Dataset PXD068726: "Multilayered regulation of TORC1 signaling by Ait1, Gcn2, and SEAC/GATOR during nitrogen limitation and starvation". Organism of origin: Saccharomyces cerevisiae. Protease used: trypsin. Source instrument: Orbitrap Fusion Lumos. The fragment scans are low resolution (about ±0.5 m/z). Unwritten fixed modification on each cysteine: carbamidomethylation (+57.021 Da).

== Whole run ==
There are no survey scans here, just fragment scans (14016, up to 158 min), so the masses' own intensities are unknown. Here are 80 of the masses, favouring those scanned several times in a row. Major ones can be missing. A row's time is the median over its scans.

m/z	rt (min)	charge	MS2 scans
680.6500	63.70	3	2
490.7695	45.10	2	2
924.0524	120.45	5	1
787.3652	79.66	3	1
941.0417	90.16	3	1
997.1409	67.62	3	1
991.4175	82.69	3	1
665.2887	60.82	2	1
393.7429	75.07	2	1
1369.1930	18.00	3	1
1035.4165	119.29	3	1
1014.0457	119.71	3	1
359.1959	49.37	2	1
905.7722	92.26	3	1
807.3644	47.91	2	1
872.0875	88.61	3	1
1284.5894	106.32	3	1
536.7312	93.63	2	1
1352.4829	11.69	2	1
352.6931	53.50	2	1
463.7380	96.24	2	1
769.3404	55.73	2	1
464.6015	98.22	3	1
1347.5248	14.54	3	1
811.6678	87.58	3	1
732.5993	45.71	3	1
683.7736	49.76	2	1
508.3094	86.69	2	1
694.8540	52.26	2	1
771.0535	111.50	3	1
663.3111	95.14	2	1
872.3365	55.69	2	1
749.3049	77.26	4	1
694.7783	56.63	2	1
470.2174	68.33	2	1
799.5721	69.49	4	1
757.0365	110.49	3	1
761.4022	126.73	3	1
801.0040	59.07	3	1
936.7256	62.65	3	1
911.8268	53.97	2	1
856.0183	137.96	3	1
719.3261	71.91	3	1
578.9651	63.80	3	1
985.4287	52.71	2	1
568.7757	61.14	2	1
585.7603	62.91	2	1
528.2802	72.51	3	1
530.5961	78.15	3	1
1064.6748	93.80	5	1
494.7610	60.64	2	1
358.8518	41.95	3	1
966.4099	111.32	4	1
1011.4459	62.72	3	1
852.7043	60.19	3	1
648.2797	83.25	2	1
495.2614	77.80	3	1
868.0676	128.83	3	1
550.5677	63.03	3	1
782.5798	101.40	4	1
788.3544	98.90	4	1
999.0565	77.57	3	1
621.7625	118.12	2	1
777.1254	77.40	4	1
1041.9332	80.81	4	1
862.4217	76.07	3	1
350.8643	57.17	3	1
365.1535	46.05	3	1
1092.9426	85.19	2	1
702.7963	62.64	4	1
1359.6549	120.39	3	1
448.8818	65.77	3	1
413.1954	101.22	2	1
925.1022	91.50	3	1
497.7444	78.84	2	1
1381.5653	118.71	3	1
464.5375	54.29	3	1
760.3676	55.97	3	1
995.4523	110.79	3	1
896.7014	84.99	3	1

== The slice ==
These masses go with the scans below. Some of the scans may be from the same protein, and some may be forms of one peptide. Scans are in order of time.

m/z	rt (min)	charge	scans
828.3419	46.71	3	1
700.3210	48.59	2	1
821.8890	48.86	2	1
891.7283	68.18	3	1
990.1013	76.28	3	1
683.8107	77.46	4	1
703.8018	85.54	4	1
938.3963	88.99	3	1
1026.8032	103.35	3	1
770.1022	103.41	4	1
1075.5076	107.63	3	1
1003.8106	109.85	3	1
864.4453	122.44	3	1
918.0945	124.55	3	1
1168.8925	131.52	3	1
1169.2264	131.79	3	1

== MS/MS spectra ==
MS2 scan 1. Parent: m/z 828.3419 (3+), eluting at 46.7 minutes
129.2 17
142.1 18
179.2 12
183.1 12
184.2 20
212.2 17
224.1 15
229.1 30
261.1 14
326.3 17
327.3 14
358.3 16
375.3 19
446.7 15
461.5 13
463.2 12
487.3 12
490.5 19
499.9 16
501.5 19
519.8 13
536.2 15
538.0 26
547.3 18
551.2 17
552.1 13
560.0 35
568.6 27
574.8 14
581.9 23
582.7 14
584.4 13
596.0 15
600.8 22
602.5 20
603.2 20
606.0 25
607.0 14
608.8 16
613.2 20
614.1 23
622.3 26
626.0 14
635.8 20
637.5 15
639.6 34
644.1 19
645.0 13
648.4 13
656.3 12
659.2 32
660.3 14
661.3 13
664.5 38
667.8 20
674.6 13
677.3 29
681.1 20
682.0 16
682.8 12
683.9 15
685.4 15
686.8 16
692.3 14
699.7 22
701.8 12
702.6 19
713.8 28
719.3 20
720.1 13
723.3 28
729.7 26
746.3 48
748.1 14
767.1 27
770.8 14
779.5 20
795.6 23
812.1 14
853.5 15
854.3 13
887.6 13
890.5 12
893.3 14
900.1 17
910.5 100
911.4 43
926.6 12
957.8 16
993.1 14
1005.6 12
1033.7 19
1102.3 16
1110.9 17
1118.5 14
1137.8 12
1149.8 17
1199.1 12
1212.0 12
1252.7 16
Assignment: NNNSM[+15.9949]SSHNDNDNIGNSNYNNK
Conf.: 99%
Source protein: Pumilio homology domain family member 4 (PUF4, P25339)
What each peak is: 261.1 = y2; 375.3 = y3; 853.5 = y7; 1252.7 = y11; 683.9 = y12²⁺; 229.1 = b2; 664.5 = b6; 910.5 = y8 or y16²⁺

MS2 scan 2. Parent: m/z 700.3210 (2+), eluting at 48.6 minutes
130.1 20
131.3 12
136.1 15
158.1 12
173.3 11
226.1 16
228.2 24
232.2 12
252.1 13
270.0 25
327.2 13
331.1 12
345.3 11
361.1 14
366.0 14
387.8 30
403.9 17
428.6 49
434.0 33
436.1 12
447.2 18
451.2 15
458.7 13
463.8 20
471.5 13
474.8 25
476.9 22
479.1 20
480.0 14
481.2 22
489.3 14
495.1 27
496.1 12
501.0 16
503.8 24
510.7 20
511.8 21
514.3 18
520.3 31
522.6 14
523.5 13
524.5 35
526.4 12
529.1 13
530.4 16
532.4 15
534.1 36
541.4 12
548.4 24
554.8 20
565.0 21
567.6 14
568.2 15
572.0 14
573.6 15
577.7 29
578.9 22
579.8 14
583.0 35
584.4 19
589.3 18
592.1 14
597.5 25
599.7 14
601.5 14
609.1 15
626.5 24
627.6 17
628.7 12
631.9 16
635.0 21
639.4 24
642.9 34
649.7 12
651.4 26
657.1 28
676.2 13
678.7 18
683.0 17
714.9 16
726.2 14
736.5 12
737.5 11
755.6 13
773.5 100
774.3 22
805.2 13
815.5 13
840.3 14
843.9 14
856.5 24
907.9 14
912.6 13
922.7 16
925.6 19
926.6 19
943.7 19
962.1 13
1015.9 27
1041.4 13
Assignment: ISSAST[+79.9663]PQTSQGR
Conf.: 70%
Not ruled out: ISSAS[+79.9663]TPQTSQGR, probability 20%
These differ only in where the modification sits.
Source protein: LAS seventeen-binding protein 3 (LSB3, P43603)
What each peak is for the first candidate: 232.2 = y2; 447.2 = y4; 548.4 = y5; 676.2 = y6; 773.5 = y7; 1041.4 = y9; 856.5 = y8-H3PO4; 609.1 = b6-H2O; 331.1 = a4; 774.3 = y7 13C

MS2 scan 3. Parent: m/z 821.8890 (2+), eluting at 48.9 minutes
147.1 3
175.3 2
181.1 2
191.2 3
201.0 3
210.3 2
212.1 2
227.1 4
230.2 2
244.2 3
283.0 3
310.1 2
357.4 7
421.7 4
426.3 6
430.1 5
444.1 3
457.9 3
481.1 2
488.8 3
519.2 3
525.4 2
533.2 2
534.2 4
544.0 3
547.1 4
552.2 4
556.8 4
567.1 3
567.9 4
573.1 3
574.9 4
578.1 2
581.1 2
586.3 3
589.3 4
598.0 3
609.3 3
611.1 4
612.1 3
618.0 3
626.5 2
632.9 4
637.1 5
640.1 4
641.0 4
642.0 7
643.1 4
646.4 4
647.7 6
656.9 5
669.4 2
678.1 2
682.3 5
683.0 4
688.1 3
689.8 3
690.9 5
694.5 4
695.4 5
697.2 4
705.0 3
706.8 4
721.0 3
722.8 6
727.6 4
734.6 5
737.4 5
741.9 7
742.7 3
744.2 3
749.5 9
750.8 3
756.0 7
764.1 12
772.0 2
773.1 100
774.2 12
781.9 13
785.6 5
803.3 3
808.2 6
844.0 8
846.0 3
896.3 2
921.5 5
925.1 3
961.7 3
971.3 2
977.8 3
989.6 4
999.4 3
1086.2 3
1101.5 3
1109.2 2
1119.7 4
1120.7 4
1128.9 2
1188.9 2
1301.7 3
Assignment: SRIS[+79.9663]SASTPQTSQGR
Conf.: 50%
Not ruled out: SRISS[+79.9663]ASTPQTSQGR, probability 25%; SRISSAST[+79.9663]PQTSQGR, probability 15%
These differ only in where the modification sits.
Source protein: LAS seventeen-binding protein 3 (LSB3, P43603)
What each peak is for the first candidate: 1119.7 = y11; 244.2 = b2; 611.1 = b5; 682.3 = b6; 1101.5 = y11-H2O; 1301.7 = y13-H3PO4; 227.1 = b2-NH3; 426.3 = b4-H3PO4; 773.1 = parent-H3PO4²⁺

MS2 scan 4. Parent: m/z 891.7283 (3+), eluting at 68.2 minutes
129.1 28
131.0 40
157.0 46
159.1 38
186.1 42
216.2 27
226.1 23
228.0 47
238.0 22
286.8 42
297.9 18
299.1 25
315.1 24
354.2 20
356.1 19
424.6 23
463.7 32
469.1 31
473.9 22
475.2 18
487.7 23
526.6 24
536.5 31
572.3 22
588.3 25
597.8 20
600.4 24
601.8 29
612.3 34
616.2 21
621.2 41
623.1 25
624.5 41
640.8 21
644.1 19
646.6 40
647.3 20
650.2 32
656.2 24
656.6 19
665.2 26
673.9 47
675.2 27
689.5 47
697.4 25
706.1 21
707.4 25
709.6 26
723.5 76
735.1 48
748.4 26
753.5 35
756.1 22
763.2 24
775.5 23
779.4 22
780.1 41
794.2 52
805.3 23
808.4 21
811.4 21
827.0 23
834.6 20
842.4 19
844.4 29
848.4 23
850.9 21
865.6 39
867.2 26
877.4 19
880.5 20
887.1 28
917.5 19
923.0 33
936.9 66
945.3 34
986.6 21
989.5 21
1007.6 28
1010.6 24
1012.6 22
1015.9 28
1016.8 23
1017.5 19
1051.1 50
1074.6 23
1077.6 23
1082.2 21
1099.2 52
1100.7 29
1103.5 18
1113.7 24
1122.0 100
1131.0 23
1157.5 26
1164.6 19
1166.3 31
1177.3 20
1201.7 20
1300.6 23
Assignment: SASSPANADTDIQDSSTPSTS[+79.9663]PSGRR as its M+1 isotope
Conf.: 40%
Not ruled out: SASSPANADTDIQDSST[+79.9663]PSTSPSGRR as its M+1 isotope, probability 20%; SASSPANADTDIQDSSTPS[+79.9663]TSPSGRR as its M+1 isotope, probability 10%; SASSPANADTDIQDSSTPST[+79.9663]SPSGRR as its M+1 isotope, probability 5%; another sequence or form, probability 25%
These differ only in where the modification sits.
Source protein: Uncharacterized protein YEL043W (YEL043W, P32618), if the peptide is right
What each peak is for the first candidate: 475.2 = y4; 572.3 = y5; 286.8 = y5²⁺; 1122.0 = y21²⁺; 159.1 = b2; 1017.5 = b11; 1051.1 = b21²⁺; 1099.2 = b22²⁺; 1201.7 = y12-H3PO4; 779.4 = y15-H3PO4²⁺; 315.1 = b4-H2O; 131.0 = a2

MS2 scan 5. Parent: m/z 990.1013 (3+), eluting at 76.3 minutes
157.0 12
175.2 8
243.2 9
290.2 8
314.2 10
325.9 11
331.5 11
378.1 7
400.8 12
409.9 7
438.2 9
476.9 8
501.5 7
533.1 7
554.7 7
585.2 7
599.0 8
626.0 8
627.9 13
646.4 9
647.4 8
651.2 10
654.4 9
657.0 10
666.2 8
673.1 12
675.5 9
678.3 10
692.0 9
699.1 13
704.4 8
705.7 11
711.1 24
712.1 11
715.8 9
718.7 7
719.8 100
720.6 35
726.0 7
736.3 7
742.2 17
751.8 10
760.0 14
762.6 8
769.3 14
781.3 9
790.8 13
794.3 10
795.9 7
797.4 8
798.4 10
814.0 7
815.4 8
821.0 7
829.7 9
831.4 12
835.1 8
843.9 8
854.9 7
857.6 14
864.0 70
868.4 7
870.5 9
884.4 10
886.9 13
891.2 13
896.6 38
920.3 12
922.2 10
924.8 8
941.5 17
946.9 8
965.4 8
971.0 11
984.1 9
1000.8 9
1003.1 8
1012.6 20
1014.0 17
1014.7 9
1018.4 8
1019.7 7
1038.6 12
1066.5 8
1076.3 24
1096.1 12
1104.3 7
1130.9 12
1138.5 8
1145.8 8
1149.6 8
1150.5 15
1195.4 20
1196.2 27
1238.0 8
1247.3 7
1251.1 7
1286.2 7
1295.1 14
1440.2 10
Assignment: LAPT[+79.9663]NSGGS[+79.9663]GGKLDDPSGASSYYASHRR
Conf.: 40%
Not ruled out: LAPTNS[+79.9663]GGS[+79.9663]GGKLDDPSGASSYYASHRR, probability 30%; LAPT[+79.9663]NS[+79.9663]GGSGGKLDDPSGASSYYASHRR, probability 25%
These differ only in where the modification sits.
Source protein: LAS seventeen-binding protein 3 (LSB3, P43603)
What each peak is for the first candidate: 175.2 = y1; 476.9 = y7²⁺; 627.9 = y11²⁺; 719.8 = y13²⁺; 835.1 = y15²⁺; 1012.6 = y19²⁺; 1096.1 = y20²⁺; 896.6 = y25³⁺; 922.2 = b19²⁺; 965.4 = b20²⁺; 1251.1 = b25²⁺; 1104.3 = y22-H3PO4²⁺; 1295.1 = y25-H3PO4²⁺; 864.0 = y25-H3PO4³⁺; 314.2 = y2-NH3 or y5²⁺

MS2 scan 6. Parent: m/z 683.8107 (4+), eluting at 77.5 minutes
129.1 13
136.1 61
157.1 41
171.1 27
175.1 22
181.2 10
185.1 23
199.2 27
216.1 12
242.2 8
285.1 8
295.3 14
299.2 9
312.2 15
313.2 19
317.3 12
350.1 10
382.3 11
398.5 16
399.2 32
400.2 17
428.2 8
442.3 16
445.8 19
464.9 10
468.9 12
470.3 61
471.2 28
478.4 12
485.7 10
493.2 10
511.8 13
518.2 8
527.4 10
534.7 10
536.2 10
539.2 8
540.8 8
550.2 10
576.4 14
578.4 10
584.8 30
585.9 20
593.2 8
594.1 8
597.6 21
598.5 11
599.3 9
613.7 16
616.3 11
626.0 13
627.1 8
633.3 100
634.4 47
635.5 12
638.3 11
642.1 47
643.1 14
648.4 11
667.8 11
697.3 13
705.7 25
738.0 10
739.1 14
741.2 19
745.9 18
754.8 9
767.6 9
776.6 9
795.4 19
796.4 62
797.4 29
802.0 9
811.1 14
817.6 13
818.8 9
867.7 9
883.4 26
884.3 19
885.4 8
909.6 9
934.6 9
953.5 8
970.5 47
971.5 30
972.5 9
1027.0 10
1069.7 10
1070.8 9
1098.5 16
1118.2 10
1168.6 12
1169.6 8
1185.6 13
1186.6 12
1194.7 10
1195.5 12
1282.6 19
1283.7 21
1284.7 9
Assignment: LAPTNS[+79.9663]GGSGGKLDDPSGASSYYASHR
Conf.: 45%
Not ruled out: LAPTNSGGS[+79.9663]GGKLDDPSGASSYYASHR, probability 35%; LAPT[+79.9663]NSGGSGGKLDDPSGASSYYASHR, probability 15%
These differ only in where the modification sits.
Source protein: LAS seventeen-binding protein 3 (LSB3, P43603)
What each peak is for the first candidate: 175.1 = y1; 312.2 = y2; 399.2 = y3; 470.3 = y4; 633.3 = y5; 317.3 = y5²⁺; 796.4 = y6; 883.4 = y7; 970.5 = y8; 485.7 = y8²⁺; 1098.5 = y10; 1185.6 = y11; 593.2 = y11²⁺; 1282.6 = y12; 642.1 = y12²⁺; 934.6 = y18²⁺; 185.1 = b2; 616.3 = y5-NH3; 953.5 = y8-NH3; 1069.7 = y22-H3PO4²⁺; 157.1 = a2 or y1-H2O; 136.1 = Y immonium; 634.4 = y5 13C; 884.3 = y7 13C; 971.5 = y8 13C

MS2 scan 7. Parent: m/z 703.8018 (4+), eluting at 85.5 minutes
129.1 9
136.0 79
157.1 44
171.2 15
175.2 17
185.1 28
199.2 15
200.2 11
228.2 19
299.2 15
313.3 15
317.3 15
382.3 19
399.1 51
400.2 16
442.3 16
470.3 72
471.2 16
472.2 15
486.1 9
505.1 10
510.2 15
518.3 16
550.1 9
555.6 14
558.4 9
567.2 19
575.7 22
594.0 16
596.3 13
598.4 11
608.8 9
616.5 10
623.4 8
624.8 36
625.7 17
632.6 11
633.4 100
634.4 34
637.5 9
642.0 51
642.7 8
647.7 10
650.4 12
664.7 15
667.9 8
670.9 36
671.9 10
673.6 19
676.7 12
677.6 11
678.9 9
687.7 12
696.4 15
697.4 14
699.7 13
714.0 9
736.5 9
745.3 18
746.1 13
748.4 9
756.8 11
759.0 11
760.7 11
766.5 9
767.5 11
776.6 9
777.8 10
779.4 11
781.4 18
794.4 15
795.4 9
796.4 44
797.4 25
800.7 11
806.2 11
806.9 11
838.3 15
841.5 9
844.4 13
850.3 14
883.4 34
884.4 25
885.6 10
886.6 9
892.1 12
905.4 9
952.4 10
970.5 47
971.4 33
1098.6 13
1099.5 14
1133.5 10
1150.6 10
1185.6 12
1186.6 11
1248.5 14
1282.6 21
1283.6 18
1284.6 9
Assignment: LAPTNS[+79.9663]GGS[+79.9663]GGKLDDPSGASSYYASHR
Conf.: 55%
Not ruled out: LAPT[+79.9663]NSGGS[+79.9663]GGKLDDPSGASSYYASHR, probability 30%; LAPT[+79.9663]NS[+79.9663]GGSGGKLDDPSGASSYYASHR, probability 10%
These differ only in where the modification sits.
Source protein: LAS seventeen-binding protein 3 (LSB3, P43603)
What each peak is for the first candidate: 175.2 = y1; 399.1 = y3; 470.3 = y4; 633.4 = y5; 317.3 = y5²⁺; 796.4 = y6; 883.4 = y7; 442.3 = y7²⁺; 970.5 = y8; 1098.6 = y10; 1185.6 = y11; 1282.6 = y12; 185.1 = b2; 779.4 = y6-NH3; 952.4 = y8-H2O; 157.1 = a2 or y1-H2O; 623.4 = b7-H3PO4 or y18³⁺; 642.0 = y12²⁺ or b13-H2O²⁺; 756.8 = y14²⁺ or b15-H2O²⁺; 136.0 = Y immonium; 400.2 = y3 13C; 471.2 = y4 13C; 634.4 = y5 13C; 797.4 = y6 13C; 884.4 = y7 13C; 971.4 = y8 13C; 1186.6 = y11 13C; 1283.6 = y12 13C

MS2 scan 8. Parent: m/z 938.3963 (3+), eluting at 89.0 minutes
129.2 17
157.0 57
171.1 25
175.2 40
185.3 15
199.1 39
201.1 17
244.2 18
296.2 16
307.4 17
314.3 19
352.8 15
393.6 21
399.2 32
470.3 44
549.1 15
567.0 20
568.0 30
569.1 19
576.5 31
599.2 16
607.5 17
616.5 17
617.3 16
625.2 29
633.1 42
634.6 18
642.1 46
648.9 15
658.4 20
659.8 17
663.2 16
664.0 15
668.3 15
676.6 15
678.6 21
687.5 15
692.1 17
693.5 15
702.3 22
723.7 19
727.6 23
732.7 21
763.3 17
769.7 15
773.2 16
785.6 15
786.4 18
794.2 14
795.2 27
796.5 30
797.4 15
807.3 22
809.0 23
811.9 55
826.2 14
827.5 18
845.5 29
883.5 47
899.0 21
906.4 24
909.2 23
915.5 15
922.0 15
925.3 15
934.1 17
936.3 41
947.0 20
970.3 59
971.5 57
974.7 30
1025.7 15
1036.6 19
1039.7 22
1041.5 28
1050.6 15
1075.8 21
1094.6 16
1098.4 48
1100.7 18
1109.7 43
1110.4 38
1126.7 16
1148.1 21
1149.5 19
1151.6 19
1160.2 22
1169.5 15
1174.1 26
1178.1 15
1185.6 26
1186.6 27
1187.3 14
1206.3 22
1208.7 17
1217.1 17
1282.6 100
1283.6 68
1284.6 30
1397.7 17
Assignment: LAPT[+79.9663]N[+0.9840]S[+79.9663]GGSGGKLDDPSGASSYYASHR
Conf.: 60%
Not ruled out: LAPTNS[+79.9663]GGS[+79.9663]GGKLDDPSGASSYYASHR as its M+1 isotope, probability 20%; LAPT[+79.9663]NSGGS[+79.9663]GGKLDDPSGASSYYASHR as its M+1 isotope, probability 5%; another sequence or form, probability 15%
Source protein: LAS seventeen-binding protein 3 (LSB3, P43603)
What each peak is for the first candidate: 175.2 = y1; 399.2 = y3; 470.3 = y4; 633.1 = y5; 796.5 = y6; 883.5 = y7; 970.3 = y8; 1041.5 = y9; 1098.4 = y10; 1185.6 = y11; 1282.6 = y12; 1397.7 = y13; 185.3 = b2; 659.8 = b14-H3PO4²⁺; 797.4 = y6 13C; 1283.6 = y12 13C

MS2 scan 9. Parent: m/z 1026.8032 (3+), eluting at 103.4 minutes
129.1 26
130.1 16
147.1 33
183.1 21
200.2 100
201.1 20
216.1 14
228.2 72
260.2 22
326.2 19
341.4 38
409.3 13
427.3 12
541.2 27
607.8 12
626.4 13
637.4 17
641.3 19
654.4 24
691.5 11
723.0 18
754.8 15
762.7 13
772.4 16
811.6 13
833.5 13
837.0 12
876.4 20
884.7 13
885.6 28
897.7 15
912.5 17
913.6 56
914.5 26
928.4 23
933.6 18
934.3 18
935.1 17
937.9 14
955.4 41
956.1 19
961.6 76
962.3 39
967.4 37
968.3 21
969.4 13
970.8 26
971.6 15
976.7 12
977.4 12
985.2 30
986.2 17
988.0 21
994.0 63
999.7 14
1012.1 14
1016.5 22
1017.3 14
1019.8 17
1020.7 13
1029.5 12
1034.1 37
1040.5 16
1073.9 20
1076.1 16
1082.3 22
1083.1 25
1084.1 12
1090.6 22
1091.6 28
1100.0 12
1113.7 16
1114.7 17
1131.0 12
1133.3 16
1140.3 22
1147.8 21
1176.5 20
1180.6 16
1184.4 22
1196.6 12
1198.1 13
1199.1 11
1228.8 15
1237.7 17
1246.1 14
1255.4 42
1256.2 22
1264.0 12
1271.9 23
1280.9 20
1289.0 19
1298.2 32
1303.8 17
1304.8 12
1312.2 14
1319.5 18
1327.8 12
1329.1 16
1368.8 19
Assignment: unassigned

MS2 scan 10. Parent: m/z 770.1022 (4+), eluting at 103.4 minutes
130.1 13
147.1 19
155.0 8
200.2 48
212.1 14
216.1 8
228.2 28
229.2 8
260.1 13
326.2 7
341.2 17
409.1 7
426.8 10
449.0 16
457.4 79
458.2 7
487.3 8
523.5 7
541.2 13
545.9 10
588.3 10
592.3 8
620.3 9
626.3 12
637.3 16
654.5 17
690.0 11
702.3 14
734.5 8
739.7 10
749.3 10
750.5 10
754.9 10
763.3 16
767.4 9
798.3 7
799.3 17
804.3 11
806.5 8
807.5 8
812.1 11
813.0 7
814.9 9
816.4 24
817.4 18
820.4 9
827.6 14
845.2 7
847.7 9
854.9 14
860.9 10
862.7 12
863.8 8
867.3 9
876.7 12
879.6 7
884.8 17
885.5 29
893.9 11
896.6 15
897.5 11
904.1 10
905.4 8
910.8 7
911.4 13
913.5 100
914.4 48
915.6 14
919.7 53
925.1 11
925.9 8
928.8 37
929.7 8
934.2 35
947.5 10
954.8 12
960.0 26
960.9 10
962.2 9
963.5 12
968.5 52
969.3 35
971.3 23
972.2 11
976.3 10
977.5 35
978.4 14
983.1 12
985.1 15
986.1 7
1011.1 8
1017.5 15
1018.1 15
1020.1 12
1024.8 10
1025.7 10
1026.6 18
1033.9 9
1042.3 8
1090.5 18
Assignment: NLLSS[+79.9663]S[+79.9663]DSRRNSQDEDSLPNNTNLIK
Conf.: 10%
Not ruled out: NLLSS[+79.9663]SDS[+79.9663]RRNSQDEDSLPNNTNLIK, probability 10%; NLLSSS[+79.9663]DSRRNS[+79.9663]QDEDSLPNNTNLIK, probability 10%; NLLSS[+79.9663]SDSRRNS[+79.9663]QDEDSLPNNTNLIK, probability 10%; another sequence or form, probability 60%
These differ only in where the modification sits.
Source protein: Bypass of stop codon protein 6 (BSC6, Q08280), if the peptide is right
What each peak is for the first candidate: 147.1 = y1; 260.1 = y2; 487.3 = y4; 588.3 = y5; 702.3 = y6; 816.4 = y7; 913.5 = y8; 457.4 = y8²⁺; 1026.6 = y9; 228.2 = b2; 341.2 = b3; 860.9 = b14²⁺; 983.1 = b16²⁺; 130.1 = y1-NH3; 812.1 = b14-H3PO4²⁺; 977.5 = b17-H3PO4²⁺; 200.2 = a2; 914.4 = y8 13C

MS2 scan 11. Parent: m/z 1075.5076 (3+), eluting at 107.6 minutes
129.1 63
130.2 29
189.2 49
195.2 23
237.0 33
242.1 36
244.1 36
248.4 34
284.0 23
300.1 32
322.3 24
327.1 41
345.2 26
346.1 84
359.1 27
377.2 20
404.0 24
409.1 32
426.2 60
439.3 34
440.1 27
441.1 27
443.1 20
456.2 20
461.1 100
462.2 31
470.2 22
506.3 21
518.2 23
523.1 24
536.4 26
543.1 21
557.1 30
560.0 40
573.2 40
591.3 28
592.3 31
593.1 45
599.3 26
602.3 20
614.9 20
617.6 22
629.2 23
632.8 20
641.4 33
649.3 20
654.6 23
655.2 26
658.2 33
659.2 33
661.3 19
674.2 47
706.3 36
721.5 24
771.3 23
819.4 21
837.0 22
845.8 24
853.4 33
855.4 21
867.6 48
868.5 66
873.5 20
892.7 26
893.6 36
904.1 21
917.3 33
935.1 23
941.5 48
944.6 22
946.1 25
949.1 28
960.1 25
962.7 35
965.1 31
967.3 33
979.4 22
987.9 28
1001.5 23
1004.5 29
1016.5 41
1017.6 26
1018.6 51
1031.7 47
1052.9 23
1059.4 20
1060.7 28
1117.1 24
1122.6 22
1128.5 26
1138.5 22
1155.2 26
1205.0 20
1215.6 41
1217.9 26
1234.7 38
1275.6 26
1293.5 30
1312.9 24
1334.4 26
Assignment: S[+79.9663]FEDVNETVIKPHVQQWQSGELSEETK
Conf.: 90%
What each peak is: 377.2 = y3; 189.2 = y3²⁺; 506.3 = y4; 593.1 = y5; 706.3 = y6; 979.4 = y9; 1293.5 = y11; 893.6 = y15²⁺; 658.2 = b5; 1059.4 = b17²⁺; 129.1 = y1-H2O; 359.1 = y3-H2O; 346.1 = b3-H3PO4; 461.1 = b4-H3PO4; 853.4 = b15-H3PO4²⁺; 674.2 = b6-H3PO4 or b17-H3PO4³⁺; 462.2 = b4-H3PO4 13C

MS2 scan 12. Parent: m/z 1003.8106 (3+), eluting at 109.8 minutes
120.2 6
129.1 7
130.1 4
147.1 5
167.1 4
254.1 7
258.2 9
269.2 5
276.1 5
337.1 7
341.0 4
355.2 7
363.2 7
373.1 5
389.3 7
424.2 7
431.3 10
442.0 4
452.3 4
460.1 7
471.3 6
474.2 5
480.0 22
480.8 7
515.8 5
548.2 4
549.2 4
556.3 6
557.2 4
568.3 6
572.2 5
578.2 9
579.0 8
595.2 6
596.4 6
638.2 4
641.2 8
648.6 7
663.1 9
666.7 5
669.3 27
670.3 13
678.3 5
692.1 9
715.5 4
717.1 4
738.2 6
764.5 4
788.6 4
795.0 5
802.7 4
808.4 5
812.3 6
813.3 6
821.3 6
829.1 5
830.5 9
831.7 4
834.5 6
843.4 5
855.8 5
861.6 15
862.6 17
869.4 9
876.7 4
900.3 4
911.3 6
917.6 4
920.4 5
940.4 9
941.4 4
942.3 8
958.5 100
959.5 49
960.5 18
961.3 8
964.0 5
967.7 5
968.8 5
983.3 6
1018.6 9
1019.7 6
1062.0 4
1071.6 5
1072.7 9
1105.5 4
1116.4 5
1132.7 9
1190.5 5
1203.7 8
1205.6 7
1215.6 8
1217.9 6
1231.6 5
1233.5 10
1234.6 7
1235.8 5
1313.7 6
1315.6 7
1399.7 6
Assignment: TRTQSIS[+79.9663]FDNTPSSTSFIPPTNSVSEK as its M+1 isotope
Conf.: 35%
Not ruled out: T[+79.9663]RTQSISFDNTPSSTSFIPPTNSVSEK as its M+1 isotope, probability 35%; TRTQS[+79.9663]ISFDNTPSSTSFIPPTNSVSEK as its M+1 isotope, probability 10%; TRT[+79.9663]QSISFDNTPSSTSFIPPTNSVSEK as its M+1 isotope, probability 5%
These differ only in where the modification sits.
Source protein: Pumilio homology domain family member 4 (PUF4, P25339)
What each peak is for the first candidate: 147.1 = y1; 276.1 = y2; 363.2 = y3; 663.1 = y6; 764.5 = y7; 861.6 = y8; 431.3 = y8²⁺; 958.5 = y9; 480.0 = y9²⁺; 1071.6 = y10; 258.2 = b2; 1116.4 = b9; 940.4 = y9-H2O; 830.5 = y16-H2O²⁺; 556.3 = b5-H2O; 669.3 = b6-H2O; 452.3 = b8-H3PO4²⁺; 1018.6 = b9-H3PO4; 1132.7 = b10-H3PO4; 1233.5 = b11-H3PO4; 920.4 = b17-H3PO4²⁺; 120.2 = F immonium; 670.3 = b6-H2O 13C; 941.4 = y9-H2O 13C; 959.5 = y9 13C; 1019.7 = b9-H3PO4 13C; 1234.6 = b11-H3PO4 13C

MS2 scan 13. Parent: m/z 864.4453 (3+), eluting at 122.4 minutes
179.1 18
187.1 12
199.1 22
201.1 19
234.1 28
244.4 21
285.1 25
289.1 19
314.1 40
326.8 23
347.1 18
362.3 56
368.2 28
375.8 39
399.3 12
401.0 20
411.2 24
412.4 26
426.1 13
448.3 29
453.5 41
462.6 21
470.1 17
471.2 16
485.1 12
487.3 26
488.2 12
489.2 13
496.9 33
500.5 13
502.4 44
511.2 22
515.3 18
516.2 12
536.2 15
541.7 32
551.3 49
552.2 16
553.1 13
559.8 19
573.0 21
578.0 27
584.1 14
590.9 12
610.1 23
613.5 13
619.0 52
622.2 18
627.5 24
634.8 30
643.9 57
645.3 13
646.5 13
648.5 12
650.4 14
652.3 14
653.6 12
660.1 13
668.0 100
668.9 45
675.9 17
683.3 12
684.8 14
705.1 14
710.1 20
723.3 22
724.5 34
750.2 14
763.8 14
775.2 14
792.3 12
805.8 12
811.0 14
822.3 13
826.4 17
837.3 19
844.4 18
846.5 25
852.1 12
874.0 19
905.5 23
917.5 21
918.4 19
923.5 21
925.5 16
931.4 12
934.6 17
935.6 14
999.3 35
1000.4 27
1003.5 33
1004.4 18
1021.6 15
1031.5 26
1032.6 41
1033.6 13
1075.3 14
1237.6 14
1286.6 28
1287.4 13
Assignment: RQT[+79.9663]FHALSPTDLINAANNVTLSK
Conf.: 99%
Source protein: Pumilio homology domain family member 4 (PUF4, P25339)
What each peak is: 234.1 = y2; 347.1 = y3; 448.3 = y4; 846.5 = y8; 917.5 = y9; 1031.5 = y10; 573.0 = y11²⁺; 285.1 = b2; 750.2 = b5; 375.8 = b5²⁺; 411.2 = b6²⁺; 1021.6 = b8; 559.8 = b9²⁺; 668.0 = b11²⁺; 724.5 = b12²⁺; 368.2 = b3-H3PO4; 515.3 = b4-H3PO4; 652.3 = b5-H3PO4; 326.8 = b5-H3PO4²⁺; 723.3 = b6-H3PO4; 362.3 = b6-H3PO4²⁺; 923.5 = b8-H3PO4; 619.0 = b11-H3PO4²⁺; 511.2 = b8²⁺ or b9-H3PO4²⁺

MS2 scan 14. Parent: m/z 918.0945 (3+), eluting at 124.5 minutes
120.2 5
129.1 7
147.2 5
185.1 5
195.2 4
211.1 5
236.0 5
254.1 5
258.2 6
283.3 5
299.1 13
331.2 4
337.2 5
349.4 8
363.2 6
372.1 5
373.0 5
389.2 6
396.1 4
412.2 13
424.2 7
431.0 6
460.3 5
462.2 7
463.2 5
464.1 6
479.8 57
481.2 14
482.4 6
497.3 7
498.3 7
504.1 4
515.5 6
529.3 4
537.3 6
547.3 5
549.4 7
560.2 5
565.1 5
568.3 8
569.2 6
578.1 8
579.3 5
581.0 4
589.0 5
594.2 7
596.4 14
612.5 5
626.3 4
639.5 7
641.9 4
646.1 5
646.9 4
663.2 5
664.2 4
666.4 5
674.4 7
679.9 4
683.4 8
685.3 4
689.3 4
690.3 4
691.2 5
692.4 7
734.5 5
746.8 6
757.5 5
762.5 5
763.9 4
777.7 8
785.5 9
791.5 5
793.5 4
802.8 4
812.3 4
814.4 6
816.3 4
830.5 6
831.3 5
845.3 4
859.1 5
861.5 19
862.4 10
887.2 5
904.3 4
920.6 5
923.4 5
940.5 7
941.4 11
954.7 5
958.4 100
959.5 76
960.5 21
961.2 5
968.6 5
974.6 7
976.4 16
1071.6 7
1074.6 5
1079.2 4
Assignment: TQSISFDNT[+79.9663]PSSTSFIPPTNSVSEK as its M+1 isotope
Conf.: 35%
Not ruled out: T[+79.9663]QSISFDNTPSSTSFIPPTNSVSEK as its M+1 isotope, probability 15%; TQSISFDNTPSSTS[+79.9663]FIPPTNSVSEK as its M+1 isotope, probability 10%; TQSISFDNTPSS[+79.9663]TSFIPPTNSVSEK as its M+1 isotope, probability 10%; another sequence or form, probability 30%
These differ only in where the modification sits.
Source protein: Pumilio homology domain family member 4 (PUF4, P25339), if the peptide is right
What each peak is for the first candidate: 147.2 = y1; 363.2 = y3; 549.4 = y5; 861.5 = y8; 958.4 = y9; 479.8 = y9²⁺; 1071.6 = y10; 941.4 = y9-NH3; 299.1 = b3-H2O; 412.2 = b4-H2O; 976.4 = b9-H3PO4; 120.2 = F immonium; 862.4 = y8 13C; 959.5 = y9 13C

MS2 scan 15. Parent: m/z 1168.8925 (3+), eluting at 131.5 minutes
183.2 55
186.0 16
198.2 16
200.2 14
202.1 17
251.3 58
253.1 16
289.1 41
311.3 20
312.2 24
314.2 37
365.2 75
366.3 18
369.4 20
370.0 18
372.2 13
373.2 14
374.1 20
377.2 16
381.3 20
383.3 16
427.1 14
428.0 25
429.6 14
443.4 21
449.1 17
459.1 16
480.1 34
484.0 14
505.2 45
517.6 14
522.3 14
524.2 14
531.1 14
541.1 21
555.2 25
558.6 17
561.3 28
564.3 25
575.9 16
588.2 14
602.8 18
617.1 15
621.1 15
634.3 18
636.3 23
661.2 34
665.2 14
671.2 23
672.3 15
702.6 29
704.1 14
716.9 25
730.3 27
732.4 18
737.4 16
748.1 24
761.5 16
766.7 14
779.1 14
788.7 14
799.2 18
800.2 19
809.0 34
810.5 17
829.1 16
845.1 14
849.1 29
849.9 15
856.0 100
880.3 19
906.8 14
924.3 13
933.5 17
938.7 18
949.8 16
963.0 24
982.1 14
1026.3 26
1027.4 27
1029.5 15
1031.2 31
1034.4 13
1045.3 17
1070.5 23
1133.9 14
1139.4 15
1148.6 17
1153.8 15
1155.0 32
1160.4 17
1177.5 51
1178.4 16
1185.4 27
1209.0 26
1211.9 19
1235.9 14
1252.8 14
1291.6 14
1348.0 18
Assignment: LHNPVSYS[+79.9663]PSNEPIQPSSSLLSQLTQDTDNR
Conf.: 45%
Not ruled out: LHNPVS[+79.9663]YSPSNEPIQPSSSLLSQLTQDTDNR, probability 15%; LHNPVSYSPSNEPIQPSSS[+79.9663]LLSQLTQDTDNR, probability 10%; LHNPVSYSPSNEPIQPSS[+79.9663]SLLSQLTQDTDNR, probability 5%; another sequence or form, probability 25%
These differ only in where the modification sits.
Source protein: Uncharacterized protein YEL043W (YEL043W, P32618), if the peptide is right
What each peak is for the first candidate: 289.1 = y2; 505.2 = y4; 1177.5 = y10; 251.3 = b2; 365.2 = b3; 183.2 = b3²⁺; 561.3 = b5; 730.3 = y6-H2O; 366.3 = b3 13C; 1178.4 = y10 13C

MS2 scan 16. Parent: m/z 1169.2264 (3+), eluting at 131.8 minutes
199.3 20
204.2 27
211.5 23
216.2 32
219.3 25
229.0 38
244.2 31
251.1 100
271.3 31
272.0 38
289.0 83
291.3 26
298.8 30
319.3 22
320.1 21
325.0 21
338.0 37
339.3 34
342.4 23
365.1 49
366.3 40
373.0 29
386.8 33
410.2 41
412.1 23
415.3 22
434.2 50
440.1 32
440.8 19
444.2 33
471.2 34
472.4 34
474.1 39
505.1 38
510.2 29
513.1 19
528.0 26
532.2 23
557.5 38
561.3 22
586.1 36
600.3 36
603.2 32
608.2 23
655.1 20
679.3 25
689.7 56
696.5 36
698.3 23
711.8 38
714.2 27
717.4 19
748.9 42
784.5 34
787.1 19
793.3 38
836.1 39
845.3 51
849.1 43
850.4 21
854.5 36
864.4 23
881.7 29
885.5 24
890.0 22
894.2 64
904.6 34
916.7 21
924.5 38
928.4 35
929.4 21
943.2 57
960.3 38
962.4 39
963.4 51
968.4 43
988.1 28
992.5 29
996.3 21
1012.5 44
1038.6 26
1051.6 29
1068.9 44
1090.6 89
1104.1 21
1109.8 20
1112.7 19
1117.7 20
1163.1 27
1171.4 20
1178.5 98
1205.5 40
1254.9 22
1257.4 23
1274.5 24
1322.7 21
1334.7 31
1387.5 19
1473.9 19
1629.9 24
Assignment: LHNPVSYS[+79.9663]PSNEPIQPSSSLLSQLTQDTDNR as its M+1 isotope
Conf.: 35%
Not ruled out: LHNPVSYSPSNEPIQPSSSLLS[+79.9663]QLTQDTDNR as its M+1 isotope, probability 25%; LHNPVS[+79.9663]YSPSNEPIQPSSSLLSQLTQDTDNR as its M+1 isotope, probability 15%; another sequence or form, probability 25%
These differ only in where the modification sits.
Source protein: Uncharacterized protein YEL043W (YEL043W, P32618), if the peptide is right
What each peak is for the first candidate: 289.0 = y2; 505.1 = y4; 962.4 = y8; 1090.6 = y9; 881.7 = y16²⁺; 251.1 = b2; 365.1 = b3; 561.3 = b5; 1051.6 = b19²⁺; 793.3 = b7-H2O; 960.3 = b8-H2O; 440.8 = b8-H3PO4²⁺; 1178.5 = b11-H3PO4; 1387.5 = b12-H2O

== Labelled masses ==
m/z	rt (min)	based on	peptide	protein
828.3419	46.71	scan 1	NNNSM[+15.9949]SSHNDNDNIGNSNYNNK	PUF4
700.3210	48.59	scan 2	ISSAST[+79.9663]PQTSQGR (site uncertain)	LSB3
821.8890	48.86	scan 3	SRIS[+79.9663]SASTPQTSQGR (site uncertain)	LSB3
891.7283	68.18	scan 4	SASSPANADTDIQDSSTPSTS[+79.9663]PSGRR as its M+1 isotope (only a guess)	YEL043W, if the peptide is right
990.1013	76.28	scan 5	LAPT[+79.9663]NSGGS[+79.9663]GGKLDDPSGASSYYASHRR (site uncertain)	LSB3
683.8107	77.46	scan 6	LAPTNS[+79.9663]GGSGGKLDDPSGASSYYASHR (site uncertain)	LSB3
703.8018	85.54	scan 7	LAPTNS[+79.9663]GGS[+79.9663]GGKLDDPSGASSYYASHR (site uncertain)	LSB3
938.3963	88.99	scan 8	LAPT[+79.9663]N[+0.9840]S[+79.9663]GGSGGKLDDPSGASSYYASHR (modification uncertain)	LSB3
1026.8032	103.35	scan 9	unlabelled	-
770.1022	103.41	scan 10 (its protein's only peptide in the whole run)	NLLSS[+79.9663]S[+79.9663]DSRRNSQDEDSLPNNTNLIK (only a guess)	BSC6, if the peptide is right (rests on one peptide)
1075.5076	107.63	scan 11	S[+79.9663]FEDVNETVIKPHVQQWQSGELSEETK	-
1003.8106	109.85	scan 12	TRTQSIS[+79.9663]FDNTPSSTSFIPPTNSVSEK as its M+1 isotope (site uncertain)	PUF4
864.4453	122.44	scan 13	RQT[+79.9663]FHALSPTDLINAANNVTLSK	PUF4
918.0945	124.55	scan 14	TQSISFDNT[+79.9663]PSSTSFIPPTNSVSEK as its M+1 isotope (only a guess)	PUF4, if the peptide is right
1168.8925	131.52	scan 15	LHNPVSYS[+79.9663]PSNEPIQPSSSLLSQLTQDTDNR (only a guess)	YEL043W, if the peptide is right
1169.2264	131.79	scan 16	LHNPVSYS[+79.9663]PSNEPIQPSSSLLSQLTQDTDNR as its M+1 isotope (only a guess)	YEL043W, if the peptide is right

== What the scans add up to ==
- Scans 1, 12 and 13: 3 peptides of Pumilio homology domain family member 4 (PUF4, P25339). These scans cover residues 203-225, 250-276 and 478-499 of its 888 residues. Scan 14 may belong here too.
- Scans 2, 3, 5, 6, 7 and 8: 4 peptides of LAS seventeen-binding protein 3 (LSB3, P43603). These scans cover residues 295-322 and 377-391 of its 459 residues.